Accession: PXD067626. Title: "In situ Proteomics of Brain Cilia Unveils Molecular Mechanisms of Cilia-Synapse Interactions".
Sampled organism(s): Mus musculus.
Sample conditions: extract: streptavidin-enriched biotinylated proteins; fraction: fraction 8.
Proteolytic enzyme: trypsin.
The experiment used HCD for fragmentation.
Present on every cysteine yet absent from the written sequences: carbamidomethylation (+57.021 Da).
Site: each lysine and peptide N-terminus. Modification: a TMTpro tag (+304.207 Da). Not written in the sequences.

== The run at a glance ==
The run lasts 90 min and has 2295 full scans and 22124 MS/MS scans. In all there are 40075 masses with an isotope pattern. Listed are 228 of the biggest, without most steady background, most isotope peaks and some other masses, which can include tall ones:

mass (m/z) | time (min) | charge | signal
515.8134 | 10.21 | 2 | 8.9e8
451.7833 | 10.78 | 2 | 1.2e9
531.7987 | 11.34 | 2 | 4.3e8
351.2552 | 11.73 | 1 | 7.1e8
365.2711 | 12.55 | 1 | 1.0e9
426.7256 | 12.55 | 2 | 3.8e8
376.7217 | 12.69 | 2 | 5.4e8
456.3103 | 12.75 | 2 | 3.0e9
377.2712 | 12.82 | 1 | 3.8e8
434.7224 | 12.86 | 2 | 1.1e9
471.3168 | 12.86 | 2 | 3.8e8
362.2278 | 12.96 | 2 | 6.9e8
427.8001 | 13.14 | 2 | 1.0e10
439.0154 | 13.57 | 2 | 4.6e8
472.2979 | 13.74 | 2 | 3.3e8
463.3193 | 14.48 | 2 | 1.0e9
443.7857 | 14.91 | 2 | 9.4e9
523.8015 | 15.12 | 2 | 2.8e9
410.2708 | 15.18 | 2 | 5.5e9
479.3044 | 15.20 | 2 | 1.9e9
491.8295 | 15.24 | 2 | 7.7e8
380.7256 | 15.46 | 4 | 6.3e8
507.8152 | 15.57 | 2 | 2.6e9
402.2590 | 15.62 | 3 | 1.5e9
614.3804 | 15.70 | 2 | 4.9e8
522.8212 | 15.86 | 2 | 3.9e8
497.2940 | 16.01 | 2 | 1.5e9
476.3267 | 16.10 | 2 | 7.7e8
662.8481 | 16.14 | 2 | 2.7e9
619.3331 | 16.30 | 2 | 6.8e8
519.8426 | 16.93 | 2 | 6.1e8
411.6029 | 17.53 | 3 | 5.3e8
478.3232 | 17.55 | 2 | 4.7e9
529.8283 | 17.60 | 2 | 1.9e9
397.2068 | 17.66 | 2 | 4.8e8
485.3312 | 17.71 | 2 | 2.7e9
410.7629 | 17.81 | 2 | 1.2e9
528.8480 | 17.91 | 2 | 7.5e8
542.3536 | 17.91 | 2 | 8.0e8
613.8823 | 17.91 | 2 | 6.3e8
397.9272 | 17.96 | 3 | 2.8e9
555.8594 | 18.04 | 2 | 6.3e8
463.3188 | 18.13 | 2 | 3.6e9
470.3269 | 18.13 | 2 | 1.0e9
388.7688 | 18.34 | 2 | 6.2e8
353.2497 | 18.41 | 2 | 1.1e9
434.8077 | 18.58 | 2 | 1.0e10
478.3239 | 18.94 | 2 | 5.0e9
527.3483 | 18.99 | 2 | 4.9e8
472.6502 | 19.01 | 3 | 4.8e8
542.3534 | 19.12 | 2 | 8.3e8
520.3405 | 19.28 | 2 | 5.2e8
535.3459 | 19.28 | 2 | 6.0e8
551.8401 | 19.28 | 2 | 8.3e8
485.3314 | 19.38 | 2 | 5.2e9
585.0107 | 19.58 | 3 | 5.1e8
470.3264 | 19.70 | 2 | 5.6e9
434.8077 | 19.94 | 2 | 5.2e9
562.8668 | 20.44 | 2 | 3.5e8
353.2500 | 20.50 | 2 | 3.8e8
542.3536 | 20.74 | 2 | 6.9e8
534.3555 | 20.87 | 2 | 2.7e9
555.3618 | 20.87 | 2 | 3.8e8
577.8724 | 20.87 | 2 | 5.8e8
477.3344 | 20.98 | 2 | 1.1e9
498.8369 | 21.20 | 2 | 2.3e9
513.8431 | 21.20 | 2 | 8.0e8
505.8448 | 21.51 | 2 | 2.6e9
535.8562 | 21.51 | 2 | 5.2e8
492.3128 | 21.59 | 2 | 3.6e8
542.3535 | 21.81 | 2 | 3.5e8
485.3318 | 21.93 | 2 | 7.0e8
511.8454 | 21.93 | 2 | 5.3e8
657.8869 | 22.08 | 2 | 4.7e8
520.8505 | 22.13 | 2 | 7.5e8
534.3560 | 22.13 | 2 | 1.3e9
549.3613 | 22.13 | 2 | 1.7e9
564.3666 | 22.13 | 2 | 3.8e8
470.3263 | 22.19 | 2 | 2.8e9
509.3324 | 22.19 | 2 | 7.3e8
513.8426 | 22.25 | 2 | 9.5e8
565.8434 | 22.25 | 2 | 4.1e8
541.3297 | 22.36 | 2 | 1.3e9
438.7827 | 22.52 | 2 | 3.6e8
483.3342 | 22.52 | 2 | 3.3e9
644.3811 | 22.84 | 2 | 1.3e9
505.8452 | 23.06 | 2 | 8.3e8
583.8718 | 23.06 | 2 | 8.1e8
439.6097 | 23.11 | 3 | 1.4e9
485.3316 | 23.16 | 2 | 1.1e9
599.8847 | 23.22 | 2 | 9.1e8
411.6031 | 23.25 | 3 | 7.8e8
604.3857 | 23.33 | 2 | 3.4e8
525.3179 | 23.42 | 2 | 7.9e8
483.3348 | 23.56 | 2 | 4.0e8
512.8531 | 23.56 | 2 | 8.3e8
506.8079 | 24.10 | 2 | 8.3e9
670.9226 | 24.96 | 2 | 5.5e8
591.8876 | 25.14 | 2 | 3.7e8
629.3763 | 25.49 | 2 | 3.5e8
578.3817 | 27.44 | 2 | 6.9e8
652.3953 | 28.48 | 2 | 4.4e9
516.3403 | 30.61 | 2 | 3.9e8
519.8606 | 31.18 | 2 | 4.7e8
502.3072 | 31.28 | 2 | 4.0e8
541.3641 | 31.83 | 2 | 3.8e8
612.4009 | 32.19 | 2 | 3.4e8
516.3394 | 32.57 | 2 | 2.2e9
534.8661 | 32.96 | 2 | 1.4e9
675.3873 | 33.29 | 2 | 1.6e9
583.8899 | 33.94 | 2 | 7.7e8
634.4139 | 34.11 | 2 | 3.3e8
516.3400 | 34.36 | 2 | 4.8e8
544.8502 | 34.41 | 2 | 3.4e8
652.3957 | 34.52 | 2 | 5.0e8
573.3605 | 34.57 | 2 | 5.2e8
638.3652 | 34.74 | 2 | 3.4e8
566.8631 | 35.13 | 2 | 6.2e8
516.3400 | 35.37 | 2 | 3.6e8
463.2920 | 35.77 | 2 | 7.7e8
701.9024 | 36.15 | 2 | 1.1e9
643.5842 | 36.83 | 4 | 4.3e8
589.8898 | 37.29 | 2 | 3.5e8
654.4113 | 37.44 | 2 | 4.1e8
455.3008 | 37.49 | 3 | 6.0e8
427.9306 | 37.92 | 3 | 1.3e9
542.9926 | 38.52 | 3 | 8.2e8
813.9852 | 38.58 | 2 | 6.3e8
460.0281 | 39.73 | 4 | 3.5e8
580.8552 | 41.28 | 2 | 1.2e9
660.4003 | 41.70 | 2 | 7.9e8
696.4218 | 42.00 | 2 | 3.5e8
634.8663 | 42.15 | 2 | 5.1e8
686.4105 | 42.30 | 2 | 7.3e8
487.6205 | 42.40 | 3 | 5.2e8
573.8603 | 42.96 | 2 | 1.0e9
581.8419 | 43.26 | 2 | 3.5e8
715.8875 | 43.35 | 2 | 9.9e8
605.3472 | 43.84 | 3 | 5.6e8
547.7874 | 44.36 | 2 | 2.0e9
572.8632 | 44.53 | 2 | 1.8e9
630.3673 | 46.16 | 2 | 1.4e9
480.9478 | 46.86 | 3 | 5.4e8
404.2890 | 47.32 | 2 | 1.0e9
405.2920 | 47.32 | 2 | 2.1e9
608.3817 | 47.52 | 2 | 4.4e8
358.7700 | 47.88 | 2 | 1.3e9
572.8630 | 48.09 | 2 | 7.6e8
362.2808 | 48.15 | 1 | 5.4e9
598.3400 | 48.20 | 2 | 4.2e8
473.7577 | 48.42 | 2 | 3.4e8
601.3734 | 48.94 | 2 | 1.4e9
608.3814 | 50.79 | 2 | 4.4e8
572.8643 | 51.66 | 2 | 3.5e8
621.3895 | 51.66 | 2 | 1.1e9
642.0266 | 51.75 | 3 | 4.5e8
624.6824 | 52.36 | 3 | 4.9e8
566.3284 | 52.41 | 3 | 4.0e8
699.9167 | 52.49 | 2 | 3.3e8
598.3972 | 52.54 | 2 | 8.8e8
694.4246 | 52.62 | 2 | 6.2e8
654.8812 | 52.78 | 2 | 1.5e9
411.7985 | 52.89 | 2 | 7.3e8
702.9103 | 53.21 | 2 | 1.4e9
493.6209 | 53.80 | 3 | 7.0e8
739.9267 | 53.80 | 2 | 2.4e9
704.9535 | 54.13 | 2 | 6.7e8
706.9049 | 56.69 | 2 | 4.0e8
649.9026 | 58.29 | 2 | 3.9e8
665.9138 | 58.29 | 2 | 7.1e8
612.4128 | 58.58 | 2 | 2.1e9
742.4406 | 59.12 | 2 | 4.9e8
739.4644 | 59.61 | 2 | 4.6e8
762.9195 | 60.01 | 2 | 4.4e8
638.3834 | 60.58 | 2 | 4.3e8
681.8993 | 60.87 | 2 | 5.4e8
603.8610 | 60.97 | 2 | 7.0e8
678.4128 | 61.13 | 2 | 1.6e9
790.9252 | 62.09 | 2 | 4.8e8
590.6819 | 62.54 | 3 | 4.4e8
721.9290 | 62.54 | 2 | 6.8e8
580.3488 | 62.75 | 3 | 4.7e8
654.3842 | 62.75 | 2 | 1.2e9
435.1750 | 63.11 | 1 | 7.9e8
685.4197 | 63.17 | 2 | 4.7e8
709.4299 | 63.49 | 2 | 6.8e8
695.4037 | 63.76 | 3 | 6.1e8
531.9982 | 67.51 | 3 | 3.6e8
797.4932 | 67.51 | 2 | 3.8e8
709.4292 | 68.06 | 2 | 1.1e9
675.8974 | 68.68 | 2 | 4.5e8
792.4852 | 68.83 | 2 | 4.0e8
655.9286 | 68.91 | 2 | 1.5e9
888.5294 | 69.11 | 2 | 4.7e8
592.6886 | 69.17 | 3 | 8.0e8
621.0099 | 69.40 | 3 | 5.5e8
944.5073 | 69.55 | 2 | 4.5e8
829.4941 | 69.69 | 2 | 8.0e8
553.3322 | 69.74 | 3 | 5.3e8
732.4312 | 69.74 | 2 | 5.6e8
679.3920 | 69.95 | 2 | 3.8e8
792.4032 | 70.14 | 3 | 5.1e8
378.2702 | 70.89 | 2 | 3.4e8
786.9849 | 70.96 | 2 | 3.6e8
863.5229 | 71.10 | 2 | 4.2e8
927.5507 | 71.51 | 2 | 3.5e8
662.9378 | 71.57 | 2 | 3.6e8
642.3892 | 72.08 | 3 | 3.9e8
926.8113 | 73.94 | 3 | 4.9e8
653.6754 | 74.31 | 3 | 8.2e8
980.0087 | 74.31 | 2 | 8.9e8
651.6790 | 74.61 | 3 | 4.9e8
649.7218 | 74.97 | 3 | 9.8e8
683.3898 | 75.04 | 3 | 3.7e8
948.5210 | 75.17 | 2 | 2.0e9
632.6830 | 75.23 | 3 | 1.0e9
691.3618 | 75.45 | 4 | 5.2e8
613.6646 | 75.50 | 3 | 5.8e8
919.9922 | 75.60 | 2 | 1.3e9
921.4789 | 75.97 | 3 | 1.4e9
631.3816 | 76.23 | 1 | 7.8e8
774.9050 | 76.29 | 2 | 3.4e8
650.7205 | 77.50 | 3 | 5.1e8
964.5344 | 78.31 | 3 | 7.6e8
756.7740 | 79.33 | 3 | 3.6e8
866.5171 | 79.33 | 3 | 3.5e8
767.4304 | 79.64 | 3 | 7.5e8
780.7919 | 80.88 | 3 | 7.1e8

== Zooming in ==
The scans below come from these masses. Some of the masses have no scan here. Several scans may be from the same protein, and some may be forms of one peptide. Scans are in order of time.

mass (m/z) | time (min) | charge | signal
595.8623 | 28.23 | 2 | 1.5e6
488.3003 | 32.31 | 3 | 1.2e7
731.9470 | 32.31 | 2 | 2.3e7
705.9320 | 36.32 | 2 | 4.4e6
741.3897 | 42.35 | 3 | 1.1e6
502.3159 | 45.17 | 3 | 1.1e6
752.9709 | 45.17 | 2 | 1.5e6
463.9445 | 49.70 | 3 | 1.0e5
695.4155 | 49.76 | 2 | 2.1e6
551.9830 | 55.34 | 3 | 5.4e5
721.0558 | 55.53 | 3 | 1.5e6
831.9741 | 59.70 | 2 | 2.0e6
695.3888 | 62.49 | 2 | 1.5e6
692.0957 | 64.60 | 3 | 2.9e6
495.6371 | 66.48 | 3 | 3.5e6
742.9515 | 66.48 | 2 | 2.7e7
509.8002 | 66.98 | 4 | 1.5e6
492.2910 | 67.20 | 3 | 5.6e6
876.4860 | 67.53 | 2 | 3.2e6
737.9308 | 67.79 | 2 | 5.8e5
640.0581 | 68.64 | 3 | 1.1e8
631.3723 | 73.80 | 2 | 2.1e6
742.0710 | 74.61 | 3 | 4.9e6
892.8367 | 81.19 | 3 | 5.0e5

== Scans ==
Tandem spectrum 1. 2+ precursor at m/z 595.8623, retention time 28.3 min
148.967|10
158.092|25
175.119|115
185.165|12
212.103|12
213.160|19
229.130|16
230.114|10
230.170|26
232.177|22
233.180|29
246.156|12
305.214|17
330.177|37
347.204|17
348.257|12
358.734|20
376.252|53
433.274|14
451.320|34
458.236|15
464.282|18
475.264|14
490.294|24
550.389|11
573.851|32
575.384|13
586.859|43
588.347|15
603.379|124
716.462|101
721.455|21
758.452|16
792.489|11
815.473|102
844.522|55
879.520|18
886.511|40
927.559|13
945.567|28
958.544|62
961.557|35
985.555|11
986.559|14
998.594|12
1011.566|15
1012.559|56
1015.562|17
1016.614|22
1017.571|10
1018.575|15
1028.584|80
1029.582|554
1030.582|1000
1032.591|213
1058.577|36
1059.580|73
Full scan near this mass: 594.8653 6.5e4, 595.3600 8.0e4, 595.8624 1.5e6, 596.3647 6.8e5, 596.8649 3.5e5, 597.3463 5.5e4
Interpreted peaks: b4 (603.379) | y1 (175.119) | y8 (815.473) | b5 (716.462) | b6 (844.522) | b1 (376.252) | precursor-18(2+) (586.859) | y3-17 (330.177) | b7 (945.567) | y1-17 (158.092) | b3 (490.294) | b8 (1016.614) | tag ion (305.214) | y3 (347.204) | y7 (758.452) | y2-17 (229.130) | y4-17 (458.236) | y5 (588.347) | b2 (433.274) | y4 (475.264) | b7-18 (927.559) | a4 (575.384) | a1 (348.257) | b8-18 (998.594) | y2 (246.156)
Best hit: AGGLIQTAR (prob. 99%)
From: Talin-1 (Tln1, P26039)

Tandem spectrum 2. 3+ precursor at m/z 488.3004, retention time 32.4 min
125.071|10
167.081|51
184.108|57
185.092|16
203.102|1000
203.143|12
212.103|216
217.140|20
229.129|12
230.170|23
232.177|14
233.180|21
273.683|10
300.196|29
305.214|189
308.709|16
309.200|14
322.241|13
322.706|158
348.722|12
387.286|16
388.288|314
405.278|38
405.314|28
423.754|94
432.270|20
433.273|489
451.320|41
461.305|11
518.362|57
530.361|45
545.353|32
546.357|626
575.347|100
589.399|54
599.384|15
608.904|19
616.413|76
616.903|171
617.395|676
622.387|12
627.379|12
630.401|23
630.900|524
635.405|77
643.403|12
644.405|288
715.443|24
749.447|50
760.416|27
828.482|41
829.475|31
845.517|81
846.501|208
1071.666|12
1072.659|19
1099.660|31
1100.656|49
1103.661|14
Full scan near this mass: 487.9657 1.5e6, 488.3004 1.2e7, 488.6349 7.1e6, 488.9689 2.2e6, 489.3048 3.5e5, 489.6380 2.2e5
Interpreted peaks: y2 (203.102) | b3 (617.395) | b2 (546.357) | b6(2+) (630.900) | b1 (433.273) | int. PNK (644.405) | int. PN (212.103) | y5 (846.501) | tag ion (305.214) | y5(2+) (423.754) | y3 (635.405) | int. PN-28 (184.108) | a2 (518.362) | a3 (589.399) | y4 (749.447) | int. KP (530.361) | a1 (405.278) | y5-17 (829.475) | int. APNK (715.443) | y2-18 (185.092) | b3-18 (599.384) | y3-18(2+) (309.200) | b6-17(2+) (622.387)
Best hit: QLAPNKPS (prob. 99%)
From: Rho-associated protein kinase 2 (Rock2, P70336)

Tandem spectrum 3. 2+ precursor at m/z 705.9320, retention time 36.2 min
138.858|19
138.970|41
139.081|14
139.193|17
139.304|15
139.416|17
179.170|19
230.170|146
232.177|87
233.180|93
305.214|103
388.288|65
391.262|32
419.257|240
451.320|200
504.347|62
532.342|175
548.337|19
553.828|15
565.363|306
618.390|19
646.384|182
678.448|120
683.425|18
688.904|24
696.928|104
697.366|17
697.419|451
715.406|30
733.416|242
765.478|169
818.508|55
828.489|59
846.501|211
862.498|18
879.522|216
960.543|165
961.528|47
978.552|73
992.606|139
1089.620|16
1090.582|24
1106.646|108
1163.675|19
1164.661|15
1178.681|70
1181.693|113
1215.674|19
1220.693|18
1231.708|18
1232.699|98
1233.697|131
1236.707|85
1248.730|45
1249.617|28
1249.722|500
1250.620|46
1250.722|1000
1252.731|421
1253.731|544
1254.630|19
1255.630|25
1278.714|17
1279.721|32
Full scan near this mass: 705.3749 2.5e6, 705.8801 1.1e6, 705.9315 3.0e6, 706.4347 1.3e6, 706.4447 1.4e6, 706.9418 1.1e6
Interpreted peaks: precursor-17(2+) (697.419) | y2 (565.363) | b4 (733.416) | b1 (419.257) | y5 (879.522) | b5 (846.501) | y1 (451.320) | b3 (646.384) | b2 (532.342) | y4 (765.478) | b6 (960.543) | y6 (992.606) | y3 (678.448) | precursor-18(2+) (696.928) | tag ion (305.214) | a2 (504.347) | b5-18 (828.489) | a5 (818.508) | a1 (391.262) | b4-18 (715.406) | y2-17 (548.337) | a3 (618.390) | y5-17 (862.498)
Best hit: NLNSINK (prob. 99%)
From: Protein phosphatase 3 catalytic subunit alpha (Ppp3ca, P63328)

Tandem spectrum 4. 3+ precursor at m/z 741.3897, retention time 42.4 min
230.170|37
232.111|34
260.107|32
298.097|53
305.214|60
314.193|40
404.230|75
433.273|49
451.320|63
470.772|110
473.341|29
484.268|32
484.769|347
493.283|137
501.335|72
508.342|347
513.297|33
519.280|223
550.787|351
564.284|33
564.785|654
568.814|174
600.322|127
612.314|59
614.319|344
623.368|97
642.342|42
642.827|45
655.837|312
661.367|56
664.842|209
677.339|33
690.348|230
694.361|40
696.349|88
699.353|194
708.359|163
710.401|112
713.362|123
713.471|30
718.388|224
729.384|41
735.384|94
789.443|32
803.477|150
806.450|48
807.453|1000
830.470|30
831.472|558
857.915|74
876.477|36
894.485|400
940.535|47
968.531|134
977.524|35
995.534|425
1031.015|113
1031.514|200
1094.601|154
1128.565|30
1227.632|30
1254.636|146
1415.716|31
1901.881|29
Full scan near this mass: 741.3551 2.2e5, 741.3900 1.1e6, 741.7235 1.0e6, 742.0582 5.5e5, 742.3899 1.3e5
Interpreted peaks: y5 (807.453) | b7(2+) (564.785) | b5 (831.472) | y7 (995.534) | y6 (894.485) | y2 (508.342) | b6(2+) (484.769) | b8(2+) (614.319) | b9-18(2+) (655.837) | b4 (718.388) | b9(2+) (664.842) | b10-18(2+) (699.353) | b10(2+) (708.359) | y8 (1094.601) | a5 (803.477) | y9 (1254.636) | b6 (968.531) | y4 (710.401) | y3 (623.368) | precursor-18(3+) (735.384) | y10(2+) (696.349) | y5(2+) (404.230) | b13(2+) (857.915) | b2 (501.335) | y1 (451.320) | tag ion (305.214) | b3 (661.367) | int. HC (298.097) | a6 (940.535) | y6-18 (876.477) | y7-18 (977.524) | int. VC-28 (232.111) | int. VC (260.107) | y5-18 (789.443) | b10 (1415.716) | b7 (1128.565) | b8 (1227.632) | a2 (473.341)
Best hit: PVCGLHCVTSPSDGK (prob. 99%)
From: Phosphatidylserine decarboxylase proenzyme, mitochondrial (Pisd, Q8BSF4)

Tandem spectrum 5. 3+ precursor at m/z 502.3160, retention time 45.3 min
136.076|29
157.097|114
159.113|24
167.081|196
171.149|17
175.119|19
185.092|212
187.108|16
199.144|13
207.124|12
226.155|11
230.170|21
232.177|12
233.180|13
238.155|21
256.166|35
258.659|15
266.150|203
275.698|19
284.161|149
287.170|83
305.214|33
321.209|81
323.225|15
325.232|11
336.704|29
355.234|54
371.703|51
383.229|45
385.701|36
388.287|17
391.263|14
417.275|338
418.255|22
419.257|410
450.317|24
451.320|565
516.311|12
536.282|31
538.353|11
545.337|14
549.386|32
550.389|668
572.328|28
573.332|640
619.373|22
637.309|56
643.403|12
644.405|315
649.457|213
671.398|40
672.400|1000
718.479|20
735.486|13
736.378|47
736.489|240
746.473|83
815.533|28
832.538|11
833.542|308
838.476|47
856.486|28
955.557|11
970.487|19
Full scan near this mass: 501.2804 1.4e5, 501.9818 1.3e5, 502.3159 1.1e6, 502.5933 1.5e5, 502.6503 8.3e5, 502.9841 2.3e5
Interpreted peaks: b4 (672.400) | y2 (550.389) | b3 (573.332) | y1 (451.320) | b1 (419.257) | y5(2+) (417.275) | a4 (644.405) | y5 (833.542) | y4 (736.489) | y3 (649.457) | int. PS (185.092) | int. VPS-18 (266.150) | int. PS-18 (167.081) | int. VPS (284.161) | int. GV (157.097) | b6-18 (838.476) | int. VPSV (383.229) | tag ion (305.214) | y5-18 (815.533) | b6 (856.486) | int. SV-28 (159.113) | y4-18 (718.479) | y2(2+) (275.698) | int. VV-28 (171.149) | int. SV (187.108) | a3 (545.337) | a1 (391.263) | int. VV (199.144) | b2 (516.311) | y3(2+) (325.232) | b7 (955.557)
Best hit: NPGVPSVVK (prob. 99%)
From: Regulatory-associated protein of mTOR (Rptor, Q8K4Q0)

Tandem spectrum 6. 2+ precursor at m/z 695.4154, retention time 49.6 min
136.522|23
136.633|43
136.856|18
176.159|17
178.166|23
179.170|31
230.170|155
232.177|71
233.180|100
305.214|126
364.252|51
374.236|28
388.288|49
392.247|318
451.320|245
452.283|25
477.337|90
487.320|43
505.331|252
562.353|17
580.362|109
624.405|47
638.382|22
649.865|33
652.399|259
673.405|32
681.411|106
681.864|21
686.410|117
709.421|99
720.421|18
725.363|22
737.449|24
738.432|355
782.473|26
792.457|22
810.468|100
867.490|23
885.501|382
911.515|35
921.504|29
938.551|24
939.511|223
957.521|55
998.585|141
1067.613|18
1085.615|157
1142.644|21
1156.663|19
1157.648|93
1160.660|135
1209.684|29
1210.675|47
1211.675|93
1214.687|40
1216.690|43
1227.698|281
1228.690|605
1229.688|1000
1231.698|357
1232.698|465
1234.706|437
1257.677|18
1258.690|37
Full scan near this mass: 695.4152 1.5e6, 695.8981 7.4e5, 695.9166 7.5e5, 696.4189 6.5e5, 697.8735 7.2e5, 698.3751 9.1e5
Interpreted peaks: y5 (885.501) | y4 (738.432) | b1 (392.247) | b3 (652.399) | b2 (505.331) | y1 (451.320) | b6 (939.511) | y6 (998.585) | tag ion (305.214) | precursor-18(2+) (686.410) | y2 (580.362) | y3 (681.411) | b5 (810.468) | b4 (709.421) | a2 (477.337) | a1 (364.252) | a3 (624.405) | b2-18 (487.320) | a6 (911.515) | b6-18 (921.504) | a5 (782.473) | y5-18 (867.490) | b5-18 (792.457) | y4-18 (720.421) | y2-18 (562.353)
Best hit: SIFGTEK (prob. 99%)
From: Splicing factor U2AF 35 kDa subunit (U2af1, Q9D883) (or a close relative)

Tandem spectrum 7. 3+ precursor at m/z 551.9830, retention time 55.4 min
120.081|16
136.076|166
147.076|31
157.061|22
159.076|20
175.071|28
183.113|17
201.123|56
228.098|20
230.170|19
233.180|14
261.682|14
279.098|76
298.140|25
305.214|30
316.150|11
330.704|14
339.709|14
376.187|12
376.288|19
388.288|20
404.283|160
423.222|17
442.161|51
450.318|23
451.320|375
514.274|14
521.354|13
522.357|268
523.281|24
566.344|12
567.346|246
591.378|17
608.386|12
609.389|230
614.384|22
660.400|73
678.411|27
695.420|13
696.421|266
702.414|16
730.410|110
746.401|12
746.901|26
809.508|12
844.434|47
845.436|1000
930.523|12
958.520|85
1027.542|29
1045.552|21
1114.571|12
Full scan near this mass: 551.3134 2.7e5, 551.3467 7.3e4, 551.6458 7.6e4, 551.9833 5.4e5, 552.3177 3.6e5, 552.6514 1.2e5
Interpreted peaks: b4 (845.436) | y1 (451.320) | y2 (522.357) | y4 (696.421) | b2 (567.346) | y3 (609.389) | Imm-Y (136.076) | b1 (404.283) | b3 (730.410) | b5 (958.520) | int. YD (279.098) | int. IS (201.123) | int. YYD (442.161) | int. SS-28 (147.076) | tag ion (305.214) | b6-18 (1027.542) | int. SS (175.071) | y4-18 (678.411) | int. DIS-18 (298.140) | int. SS-18 (157.061) | b6 (1045.552) | int. SA (159.076) | a1 (376.288) | y3-18 (591.378) | int. IS-18 (183.113) | a3 (702.414) | y2(2+) (261.682) | y4-18(2+) (339.709) | b7-18 (1114.571) | a5 (930.523) | y5 (809.508) | int. DIS (316.150)
Best hit: VYYDISSAK (prob. 99%)
From: Rho-associated protein kinase 2 (Rock2, P70336)

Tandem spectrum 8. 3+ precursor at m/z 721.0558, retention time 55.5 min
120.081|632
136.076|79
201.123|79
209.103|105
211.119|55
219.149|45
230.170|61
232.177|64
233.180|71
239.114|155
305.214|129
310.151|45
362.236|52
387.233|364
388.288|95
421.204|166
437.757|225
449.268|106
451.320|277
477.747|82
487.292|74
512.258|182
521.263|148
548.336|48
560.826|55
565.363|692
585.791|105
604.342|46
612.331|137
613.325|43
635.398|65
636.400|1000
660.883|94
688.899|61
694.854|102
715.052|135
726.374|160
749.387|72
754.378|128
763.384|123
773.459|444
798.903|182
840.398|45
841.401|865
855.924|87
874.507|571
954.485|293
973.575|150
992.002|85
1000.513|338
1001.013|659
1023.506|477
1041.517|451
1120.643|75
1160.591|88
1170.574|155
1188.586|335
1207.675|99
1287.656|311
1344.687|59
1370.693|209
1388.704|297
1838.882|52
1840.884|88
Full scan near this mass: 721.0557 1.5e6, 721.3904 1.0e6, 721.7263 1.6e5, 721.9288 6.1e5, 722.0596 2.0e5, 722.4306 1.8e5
Interpreted peaks: y3 (636.400) | b5 (841.401) | y2 (565.363) | Imm-F (120.081) | y5 (874.507) | b7-18 (1023.506) | b7 (1041.517) | y4 (773.459) | y4(2+) (387.233) | b8 (1188.586) | b9 (1287.656) | b10 (1388.704) | b6 (954.485) | y1 (451.320) | y5(2+) (437.757) | b10-18 (1370.693) | b12(2+) (798.903) | b4 (726.374) | int. TH (239.114) | b8-18 (1170.574) | y6 (973.575) | b3 (612.331) | precursor-18(3+) (715.052) | tag ion (305.214) | b11-18(2+) (754.378) | b11(2+) (763.384) | b2 (449.268) | int. HA (209.103) | y8 (1207.675) | y9(2+) (660.883) | a8 (1160.591) | b13(2+) (855.924) | int. LS (201.123) | Imm-Y (136.076) | y7 (1120.643) | y6(2+) (487.292) | int. TH-28 (211.119) | y7(2+) (560.826) | b1 (362.236) | y2-17 (548.336) | y8(2+) (604.342) | int. THA (310.151)
Best hit: GSYNDLSFVTHANK (prob. 99%)
From: Phosphatidylserine decarboxylase proenzyme, mitochondrial (Pisd, Q8BSF4)

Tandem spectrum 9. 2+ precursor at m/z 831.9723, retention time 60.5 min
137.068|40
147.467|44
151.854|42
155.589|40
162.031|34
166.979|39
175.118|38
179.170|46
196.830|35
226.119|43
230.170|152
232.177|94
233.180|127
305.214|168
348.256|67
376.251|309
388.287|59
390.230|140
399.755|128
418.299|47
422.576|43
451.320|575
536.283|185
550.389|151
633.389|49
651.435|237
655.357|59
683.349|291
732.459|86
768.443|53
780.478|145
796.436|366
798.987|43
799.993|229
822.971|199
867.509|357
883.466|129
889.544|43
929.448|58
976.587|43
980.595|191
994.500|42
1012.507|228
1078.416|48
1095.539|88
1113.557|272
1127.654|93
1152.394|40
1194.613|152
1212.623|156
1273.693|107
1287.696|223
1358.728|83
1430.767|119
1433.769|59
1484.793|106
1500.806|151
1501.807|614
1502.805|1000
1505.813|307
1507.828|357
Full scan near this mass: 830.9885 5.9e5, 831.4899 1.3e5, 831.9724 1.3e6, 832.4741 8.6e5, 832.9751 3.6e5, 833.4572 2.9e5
Interpreted peaks: y1 (451.320) | b4 (796.436) | y5 (867.509) | b1 (376.251) | b3 (683.349) | b7 (1113.557) | y3 (651.435) | b6 (1012.507) | y8 (1287.696) | precursor-18(2+) (822.971) | y6 (980.595) | b2 (536.283) | tag ion (305.214) | b8 (1212.623) | b8-18 (1194.613) | y2 (550.389) | y4 (780.478) | b5 (883.466) | y7 (1127.654) | b7-18 (1095.539) | a1 (348.256) | a3 (655.357) | a4 (768.443) | b6-18 (994.500)
Best hit: ACFLSETVK (prob. 99%)
From: L-2-hydroxyglutarate dehydrogenase, mitochondrial (L2hgdh, Q91YP0)

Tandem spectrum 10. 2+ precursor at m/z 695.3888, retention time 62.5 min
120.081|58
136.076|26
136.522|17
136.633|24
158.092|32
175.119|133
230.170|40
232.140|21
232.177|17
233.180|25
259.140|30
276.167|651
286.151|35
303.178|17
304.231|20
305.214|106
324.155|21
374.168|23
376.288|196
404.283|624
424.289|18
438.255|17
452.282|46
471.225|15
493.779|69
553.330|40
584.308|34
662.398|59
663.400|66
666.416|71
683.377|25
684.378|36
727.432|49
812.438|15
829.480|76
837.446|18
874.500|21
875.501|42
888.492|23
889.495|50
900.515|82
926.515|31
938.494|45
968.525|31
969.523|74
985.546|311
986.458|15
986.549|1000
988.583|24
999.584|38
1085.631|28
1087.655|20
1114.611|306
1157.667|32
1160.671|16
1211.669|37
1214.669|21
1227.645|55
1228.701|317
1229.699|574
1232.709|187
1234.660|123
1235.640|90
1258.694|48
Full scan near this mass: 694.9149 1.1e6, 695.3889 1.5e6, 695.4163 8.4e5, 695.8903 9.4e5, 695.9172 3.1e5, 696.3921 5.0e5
Interpreted peaks: y2 (276.167) | b7 (1114.611) | y1 (175.119) | tag ion (305.214) | b5 (900.515) | b4 (829.480) | b3 (666.416) | Imm-F (120.081) | b1 (452.282) | y8 (938.494) | b2 (553.330) | b6 (999.584) | y1-17 (158.092) | y2-17 (259.140) | Imm-Y (136.076) | y3-17 (374.168) | a1 (424.289) | y7 (837.446)
Best hit: FTLYAVDTR (prob. 99%)
From: Astrotactin-2 (Astn2, Q80Z10)
Further peaks fit a co-eluting peptide: VPPEFLVQR (2+), giving y2 (303.178) | y5 (662.398) | b4 (727.432) | b5 (874.500) | y7 (888.492) | y8 (985.546)

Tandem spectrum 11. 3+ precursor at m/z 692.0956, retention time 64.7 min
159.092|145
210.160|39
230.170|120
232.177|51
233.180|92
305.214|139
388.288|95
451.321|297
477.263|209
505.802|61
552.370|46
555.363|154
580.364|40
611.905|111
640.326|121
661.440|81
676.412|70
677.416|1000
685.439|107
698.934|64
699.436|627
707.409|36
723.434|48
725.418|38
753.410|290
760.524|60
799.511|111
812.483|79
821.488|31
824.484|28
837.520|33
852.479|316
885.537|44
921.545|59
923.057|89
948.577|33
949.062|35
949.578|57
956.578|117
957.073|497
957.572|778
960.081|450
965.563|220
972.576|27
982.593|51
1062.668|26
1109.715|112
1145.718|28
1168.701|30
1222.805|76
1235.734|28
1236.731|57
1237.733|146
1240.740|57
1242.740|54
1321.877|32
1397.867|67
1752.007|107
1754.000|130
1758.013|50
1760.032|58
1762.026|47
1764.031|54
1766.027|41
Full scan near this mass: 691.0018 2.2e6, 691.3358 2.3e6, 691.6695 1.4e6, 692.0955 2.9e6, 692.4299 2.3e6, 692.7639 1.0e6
Interpreted peaks: y3 (677.416) | b7(2+) (699.436) | b5 (852.479) | y1 (451.321) | b4 (753.410) | b6 (965.563) | b2 (477.263) | y4(2+) (555.363) | tag ion (305.214) | b3 (640.326) | y4 (1109.715) | y5(2+) (611.905) | y8(2+) (799.511) | y6(2+) (661.440) | b9(2+) (812.483) | y5 (1222.805) | b7 (1397.867) | y2 (580.364) | a4 (725.418) | y6 (1321.877) | a5 (824.484)
Best hit: GDYLVLKPEK (prob. 99%)
From: L-2-hydroxyglutarate dehydrogenase, mitochondrial (L2hgdh, Q91YP0)

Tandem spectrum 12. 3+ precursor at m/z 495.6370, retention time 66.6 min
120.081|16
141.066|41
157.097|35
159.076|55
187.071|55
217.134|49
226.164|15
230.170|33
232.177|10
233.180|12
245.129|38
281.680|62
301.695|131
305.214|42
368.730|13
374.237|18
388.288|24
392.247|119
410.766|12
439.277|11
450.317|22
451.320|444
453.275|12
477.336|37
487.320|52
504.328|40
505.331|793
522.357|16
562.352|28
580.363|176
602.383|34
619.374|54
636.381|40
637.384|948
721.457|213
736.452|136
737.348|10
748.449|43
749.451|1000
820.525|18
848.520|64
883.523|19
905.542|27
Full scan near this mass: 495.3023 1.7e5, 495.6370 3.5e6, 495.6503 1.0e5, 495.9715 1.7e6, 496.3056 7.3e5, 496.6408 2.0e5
Interpreted peaks: b4 (749.451) | y3 (637.384) | b2 (505.331) | y1 (451.320) | a4 (721.457) | y2 (580.363) | y4 (736.452) | b1 (392.247) | b5 (848.520) | y2-18(2+) (281.680) | int. GE-28 (159.076) | int. GE (187.071) | y3-18 (619.374) | b2-18 (487.320) | int. PF-28 (217.134) | tag ion (305.214) | int. PF (245.129) | a2 (477.336) | int. VG (157.097) | b3 (602.383) | y2-18 (562.352) | b6 (905.542) | y5 (883.523) | a5 (820.525) | Imm-F (120.081) | y1(2+) (226.164) | y4(2+) (368.730)
Best hit: SLPFVGEK (prob. 99%)
From: Protein phosphatase 3 catalytic subunit alpha (Ppp3ca, P63328) (or a close relative)

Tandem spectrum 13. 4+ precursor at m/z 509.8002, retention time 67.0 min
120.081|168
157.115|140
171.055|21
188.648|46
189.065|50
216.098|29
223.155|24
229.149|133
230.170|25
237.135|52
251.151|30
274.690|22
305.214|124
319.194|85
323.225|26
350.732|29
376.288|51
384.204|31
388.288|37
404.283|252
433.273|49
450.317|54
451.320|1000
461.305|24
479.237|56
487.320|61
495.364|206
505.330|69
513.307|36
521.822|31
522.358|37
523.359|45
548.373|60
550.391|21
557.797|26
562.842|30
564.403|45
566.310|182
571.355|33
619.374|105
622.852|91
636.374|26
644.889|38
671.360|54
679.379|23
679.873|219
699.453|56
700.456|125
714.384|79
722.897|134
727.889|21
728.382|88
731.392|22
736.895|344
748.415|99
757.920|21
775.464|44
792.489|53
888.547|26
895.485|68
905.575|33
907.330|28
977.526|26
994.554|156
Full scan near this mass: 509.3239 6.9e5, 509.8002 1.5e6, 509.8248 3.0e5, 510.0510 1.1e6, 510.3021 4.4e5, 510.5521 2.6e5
Interpreted peaks: y1 (451.320) | b10(2+) (736.895) | b1 (404.283) | b9(2+) (679.873) | b7(2+) (566.310) | Imm-F (120.081) | b6 (994.554) | tag ion (305.214) | b3 (619.374) | b4 (748.415) | b8(2+) (622.852) | b10-17(2+) (728.382) | b2 (505.330) | b5 (895.485) | b2-18 (487.320) | int. HINN (479.237) | b9-17(2+) (671.360) | y4 (792.489) | int. VH (237.135) | a1 (376.288) | y2 (564.403) | y4-17 (775.464) | y8(2+) (644.889) | y6-17(2+) (513.307) | y7(2+) (571.355) | y5 (905.575) | int. FVH (384.204) | y6(2+) (521.822) | int. HI (251.151) | y7-17(2+) (562.842) | int. TN (216.098) | b7-17(2+) (557.797) | y8-17(2+) (636.374) | b6-17 (977.526) | y5-17 (888.547) | int. HI-28 (223.155) | b4-17 (731.392) | y10-17(2+) (757.920) | b10-18(2+) (727.889)
Best hit: VTNEFVHINNLK (prob. 99%)
From: Serine/threonine-protein phosphatase 6 catalytic subunit (Ppp6c, Q9CQR6)

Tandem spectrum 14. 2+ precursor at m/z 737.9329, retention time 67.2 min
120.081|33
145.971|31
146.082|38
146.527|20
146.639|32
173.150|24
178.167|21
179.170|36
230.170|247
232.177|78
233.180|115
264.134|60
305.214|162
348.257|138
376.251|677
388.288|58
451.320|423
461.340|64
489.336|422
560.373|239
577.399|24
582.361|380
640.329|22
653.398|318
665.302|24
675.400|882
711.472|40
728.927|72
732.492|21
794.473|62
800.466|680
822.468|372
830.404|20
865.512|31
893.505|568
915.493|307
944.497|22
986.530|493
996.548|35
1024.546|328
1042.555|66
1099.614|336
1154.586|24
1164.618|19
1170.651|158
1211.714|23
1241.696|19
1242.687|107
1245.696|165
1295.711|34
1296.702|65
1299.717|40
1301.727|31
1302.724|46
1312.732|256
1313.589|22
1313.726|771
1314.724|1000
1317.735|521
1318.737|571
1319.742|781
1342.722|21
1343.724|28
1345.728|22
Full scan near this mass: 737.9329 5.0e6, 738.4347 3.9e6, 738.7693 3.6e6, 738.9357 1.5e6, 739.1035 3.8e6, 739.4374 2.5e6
Interpreted peaks: b4 (675.400) | y4 (800.466) | b1 (376.251) | b6 (893.505) | y6 (986.530) | y1 (451.320) | b2 (489.336) | y2 (582.361) | b5 (822.468) | y7 (1099.614) | b7 (1024.546) | y3 (653.398) | y5 (915.493) | b3 (560.373) | tag ion (305.214) | a1 (348.257) | precursor-18(2+) (728.927) | a2 (461.340) | a5 (794.473) | a7 (996.548) | Imm-F (120.081) | a6 (865.512)
Best hit: AIADFAMK (prob. 99%)
From: Adenylate cyclase type 5 (Adcy5, P84309)

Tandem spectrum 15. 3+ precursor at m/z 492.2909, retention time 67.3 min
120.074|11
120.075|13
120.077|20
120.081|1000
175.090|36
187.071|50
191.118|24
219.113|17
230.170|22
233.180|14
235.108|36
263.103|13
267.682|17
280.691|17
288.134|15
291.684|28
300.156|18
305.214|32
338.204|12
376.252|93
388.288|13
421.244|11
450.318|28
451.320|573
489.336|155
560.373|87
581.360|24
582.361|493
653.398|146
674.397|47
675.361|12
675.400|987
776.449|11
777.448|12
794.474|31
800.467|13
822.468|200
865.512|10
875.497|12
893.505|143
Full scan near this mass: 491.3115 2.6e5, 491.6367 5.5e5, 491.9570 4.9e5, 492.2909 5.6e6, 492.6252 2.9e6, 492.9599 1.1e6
The same neutral mass as scan 14, at another charge and at about the same time. Recurring here: scan 14's b3, b4, b5, b6, y1, y2, y3 and y4.
Interpreted peaks: Imm-F (120.081) | b4 (675.400) | y1 (451.320) | y2 (582.361) | b5 (822.468) | b2 (489.336) | y3 (653.398) | b6 (893.505) | b1 (376.252) | b3 (560.373) | int. AD (187.071) | int. DF-28 (235.108) | tag ion (305.214) | a5 (794.474) | y2(2+) (291.684) | int. FA-28 (191.118) | int. IAD (300.156) | int. FA (219.113) | int. DF (263.103) | y4 (800.467) | b6-18 (875.497) | a6 (865.512)
Best hit: AIADFAMK (prob. 99%)
From: Adenylate cyclase type 5 (Adcy5, P84309)

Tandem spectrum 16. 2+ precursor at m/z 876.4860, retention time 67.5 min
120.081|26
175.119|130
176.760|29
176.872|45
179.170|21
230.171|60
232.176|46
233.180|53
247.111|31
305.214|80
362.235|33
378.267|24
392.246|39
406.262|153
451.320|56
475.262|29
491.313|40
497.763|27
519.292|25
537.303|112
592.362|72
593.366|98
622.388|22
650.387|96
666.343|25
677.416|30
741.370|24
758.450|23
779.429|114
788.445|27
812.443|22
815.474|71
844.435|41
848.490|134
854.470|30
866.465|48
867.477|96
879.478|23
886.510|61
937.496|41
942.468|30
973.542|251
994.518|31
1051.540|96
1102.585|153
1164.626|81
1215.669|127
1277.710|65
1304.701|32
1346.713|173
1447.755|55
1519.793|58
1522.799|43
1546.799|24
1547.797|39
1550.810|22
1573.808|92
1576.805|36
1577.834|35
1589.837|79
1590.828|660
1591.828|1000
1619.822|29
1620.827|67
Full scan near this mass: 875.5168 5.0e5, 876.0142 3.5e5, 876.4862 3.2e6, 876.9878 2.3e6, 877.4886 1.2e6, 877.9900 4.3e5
Compared with scan 1, this peptide measures about 561.25 Da heavier. Shared peaks include scan 1's y1, y4, y7 and y8. Shifted by that mass: that scan's b1 to 937.496 (b6 here), b2 to 994.518 (b7 here), b3 to 1051.540 (b8 here), b4 to 1164.626 (b9 here), b5 to 1277.710 (b10 here).
Interpreted peaks: y10 (973.542) | y13 (1346.713) | y11 (1102.585) | b1 (406.262) | y1 (175.119) | y12 (1215.669) | b4 (779.429) | b2 (537.303) | b8 (1051.540) | b3 (650.387) | precursor-18(2+) (867.477) | b9 (1164.626) | tag ion (305.214) | y8 (815.474) | b10 (1277.710) | y9 (886.510) | b5 (866.465) | b6 (937.496) | b7 (994.518) | y4 (475.262) | b2-18 (519.292) | a1 (378.267) | y7 (758.450) | a3 (622.388)
Best hit: TMLESAGGLIQTAR (prob. 99%)
From: Talin-1 (Tln1, P26039)

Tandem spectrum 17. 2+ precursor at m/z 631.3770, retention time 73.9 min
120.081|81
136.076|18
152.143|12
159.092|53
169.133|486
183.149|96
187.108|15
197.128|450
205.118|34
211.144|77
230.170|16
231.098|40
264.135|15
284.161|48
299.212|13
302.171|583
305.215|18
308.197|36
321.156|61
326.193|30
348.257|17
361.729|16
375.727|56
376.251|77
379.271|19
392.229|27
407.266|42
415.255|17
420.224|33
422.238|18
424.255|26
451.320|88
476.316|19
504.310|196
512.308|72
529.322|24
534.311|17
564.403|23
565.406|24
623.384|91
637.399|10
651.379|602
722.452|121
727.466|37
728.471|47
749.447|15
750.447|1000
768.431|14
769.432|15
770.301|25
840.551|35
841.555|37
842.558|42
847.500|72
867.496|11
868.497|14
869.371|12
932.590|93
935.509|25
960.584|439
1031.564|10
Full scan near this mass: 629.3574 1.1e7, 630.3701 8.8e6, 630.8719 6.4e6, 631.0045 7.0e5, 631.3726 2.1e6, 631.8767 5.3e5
Interpreted peaks: b4 (750.447) | b3 (651.379) | y3 (302.171) | int. VP-28 (169.133) | int. VP (197.128) | b6 (960.584) | b2 (504.310) | a4 (722.452) | int. PL-28 (183.149) | a6 (932.590) | a3 (623.384) | Imm-F (120.081) | b1 (376.251) | int. PL (211.144) | y5 (512.308) | b5 (847.500) | y3-18 (284.161) | int. VPLP (407.266) | int. PLP (308.197) | y2 (205.118) | a2 (476.316) | tag ion (305.215) | y4 (415.255) | a1 (348.257) | y2-18 (187.108) | y8-18 (868.497)
Best hit: AQFVPLPVS (prob. 99%)
From: Alpha-2-HS-glycoprotein (AHSG, P12763, Bos taurus), a common contaminant

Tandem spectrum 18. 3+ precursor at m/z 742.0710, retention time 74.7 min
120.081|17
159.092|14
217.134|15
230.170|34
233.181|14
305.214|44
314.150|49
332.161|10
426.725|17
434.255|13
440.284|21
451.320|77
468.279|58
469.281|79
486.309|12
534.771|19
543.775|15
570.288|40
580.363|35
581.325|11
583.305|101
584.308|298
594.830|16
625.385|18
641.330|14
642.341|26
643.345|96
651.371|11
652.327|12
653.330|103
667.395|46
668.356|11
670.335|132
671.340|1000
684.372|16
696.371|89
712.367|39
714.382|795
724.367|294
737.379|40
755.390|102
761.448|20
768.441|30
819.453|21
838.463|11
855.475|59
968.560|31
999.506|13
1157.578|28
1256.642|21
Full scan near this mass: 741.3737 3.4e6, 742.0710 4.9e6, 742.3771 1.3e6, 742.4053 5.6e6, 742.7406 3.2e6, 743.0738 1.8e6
Interpreted peaks: b4 (755.390) | y1 (451.320) | y5 (855.475) | y3 (667.395) | tag ion (305.214) | b4-18 (737.379) | y2 (580.363) | y6 (968.560) | y4 (768.441) | b8 (1157.578) | b9 (1256.642) | Imm-F (120.081) | b6 (999.506) | b1 (434.255) | b2 (581.325) | b3 (668.356)
Best hit: EFSSPFSAVISTSEK (prob. 90%)
From: Inositol polyphosphate 1-phosphatase (Inpp1, P49442)

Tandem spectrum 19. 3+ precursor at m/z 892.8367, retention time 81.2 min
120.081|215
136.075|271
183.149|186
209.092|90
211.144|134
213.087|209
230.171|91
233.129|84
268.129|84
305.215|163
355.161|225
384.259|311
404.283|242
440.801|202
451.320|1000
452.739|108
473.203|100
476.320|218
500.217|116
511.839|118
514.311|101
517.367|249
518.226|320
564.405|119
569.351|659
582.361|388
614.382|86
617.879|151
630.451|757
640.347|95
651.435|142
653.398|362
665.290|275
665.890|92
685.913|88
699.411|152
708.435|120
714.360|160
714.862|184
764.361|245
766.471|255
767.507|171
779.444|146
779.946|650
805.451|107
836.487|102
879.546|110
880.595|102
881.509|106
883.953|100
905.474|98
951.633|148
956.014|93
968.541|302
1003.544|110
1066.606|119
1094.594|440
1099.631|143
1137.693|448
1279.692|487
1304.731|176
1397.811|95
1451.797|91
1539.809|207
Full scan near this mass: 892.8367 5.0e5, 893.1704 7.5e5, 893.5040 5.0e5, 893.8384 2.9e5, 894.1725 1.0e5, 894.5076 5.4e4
Interpreted peaks: y1 (451.320) | b3 (630.451) | b8(2+) (569.351) | y9 (1279.692) | b8 (1137.693) | y2 (582.361) | y3 (653.398) | b4(2+) (384.259) | y6 (968.541) | Imm-Y (136.075) | b2 (517.367) | b1 (404.283) | int. AADP (355.161) | b6(2+) (476.320) | int. DP (213.087) | y11 (1539.809) | b5(2+) (440.801) | b4 (767.507) | tag ion (305.215) | b10(2+) (699.411) | b9(2+) (617.879) | b6 (951.633) | b7(2+) (511.839) | b16-18(2+) (1003.544) | b12(2+) (805.451) | y5 (881.509) | b5 (880.595) | int. DPYP (473.203) | b10 (1397.811) | y9(2+) (640.347) | b15(2+) (956.014)
Best hit: VLLHLAADPYPDVSDLAMK (prob. 99%)
From: Regulatory-associated protein of mTOR (Rptor, Q8K4Q0)

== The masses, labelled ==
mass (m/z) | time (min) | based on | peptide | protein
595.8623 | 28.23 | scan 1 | AGGLIQTAR | Tln1
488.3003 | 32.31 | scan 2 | QLAPNKPS | Rock2
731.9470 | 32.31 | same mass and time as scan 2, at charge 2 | QLAPNKPS | Rock2
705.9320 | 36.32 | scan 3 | NLNSINK | Ppp3ca
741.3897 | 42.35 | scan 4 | PVCGLHCVTSPSDGK | Pisd
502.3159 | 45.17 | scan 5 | NPGVPSVVK | Rptor
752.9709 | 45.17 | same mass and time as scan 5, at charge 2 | NPGVPSVVK | Rptor
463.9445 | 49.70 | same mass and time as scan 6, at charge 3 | SIFGTEK | U2af1 (or a close relative)
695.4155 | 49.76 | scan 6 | SIFGTEK | U2af1 (or a close relative)
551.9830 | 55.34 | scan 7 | VYYDISSAK | Rock2
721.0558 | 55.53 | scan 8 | GSYNDLSFVTHANK | Pisd
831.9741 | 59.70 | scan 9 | ACFLSETVK | L2hgdh
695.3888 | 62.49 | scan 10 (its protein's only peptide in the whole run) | FTLYAVDTR | Astn2 (rests on one peptide)
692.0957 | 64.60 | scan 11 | GDYLVLKPEK | L2hgdh
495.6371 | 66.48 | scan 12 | SLPFVGEK | Ppp3ca (or a close relative)
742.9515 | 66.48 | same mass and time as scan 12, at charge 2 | SLPFVGEK | Ppp3ca (or a close relative)
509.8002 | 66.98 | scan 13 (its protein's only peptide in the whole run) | VTNEFVHINNLK | Ppp6c (rests on one peptide)
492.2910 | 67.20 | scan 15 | AIADFAMK | Adcy5
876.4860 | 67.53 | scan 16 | TMLESAGGLIQTAR | Tln1
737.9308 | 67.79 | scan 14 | AIADFAMK | Adcy5
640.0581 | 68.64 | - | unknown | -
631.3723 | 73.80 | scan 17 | AQFVPLPVS | AHSG of Bos taurus, a contaminant
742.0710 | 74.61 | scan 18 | EFSSPFSAVISTSEK | Inpp1
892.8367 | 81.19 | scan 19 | VLLHLAADPYPDVSDLAMK | Rptor

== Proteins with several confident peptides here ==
- Scans 1 and 16: 2 peptides of Talin-1 (Tln1, P26039). These scans cover residues 1605-1618 of its 2541 residues.
- Scans 2 and 7: 2 peptides of Rho-associated protein kinase 2 (Rock2, P70336). These scans cover residues 1317-1325 and 1381-1388 of its 1388 residues.
- Scans 3 and 12: 2 peptides of Protein phosphatase 3 catalytic subunit alpha (Ppp3ca, P63328). These scans cover residues 353-360 and 495-501 of its 521 residues. 1 of the peptides could also come from a close relative.
- Scans 4 and 8: 2 peptides of Phosphatidylserine decarboxylase proenzyme, mitochondrial (Pisd, Q8BSF4). These scans cover residues 176-190 and 344-357 of its 406 residues.
- Scans 5 and 19: 2 peptides of Regulatory-associated protein of mTOR (Rptor, Q8K4Q0). These scans cover residues 814-832 and 1022-1030 of its 1335 residues.
- Scans 9 and 11: 2 peptides of L-2-hydroxyglutarate dehydrogenase, mitochondrial (L2hgdh, Q91YP0). These scans cover residues 284-293 and 376-384 of its 464 residues.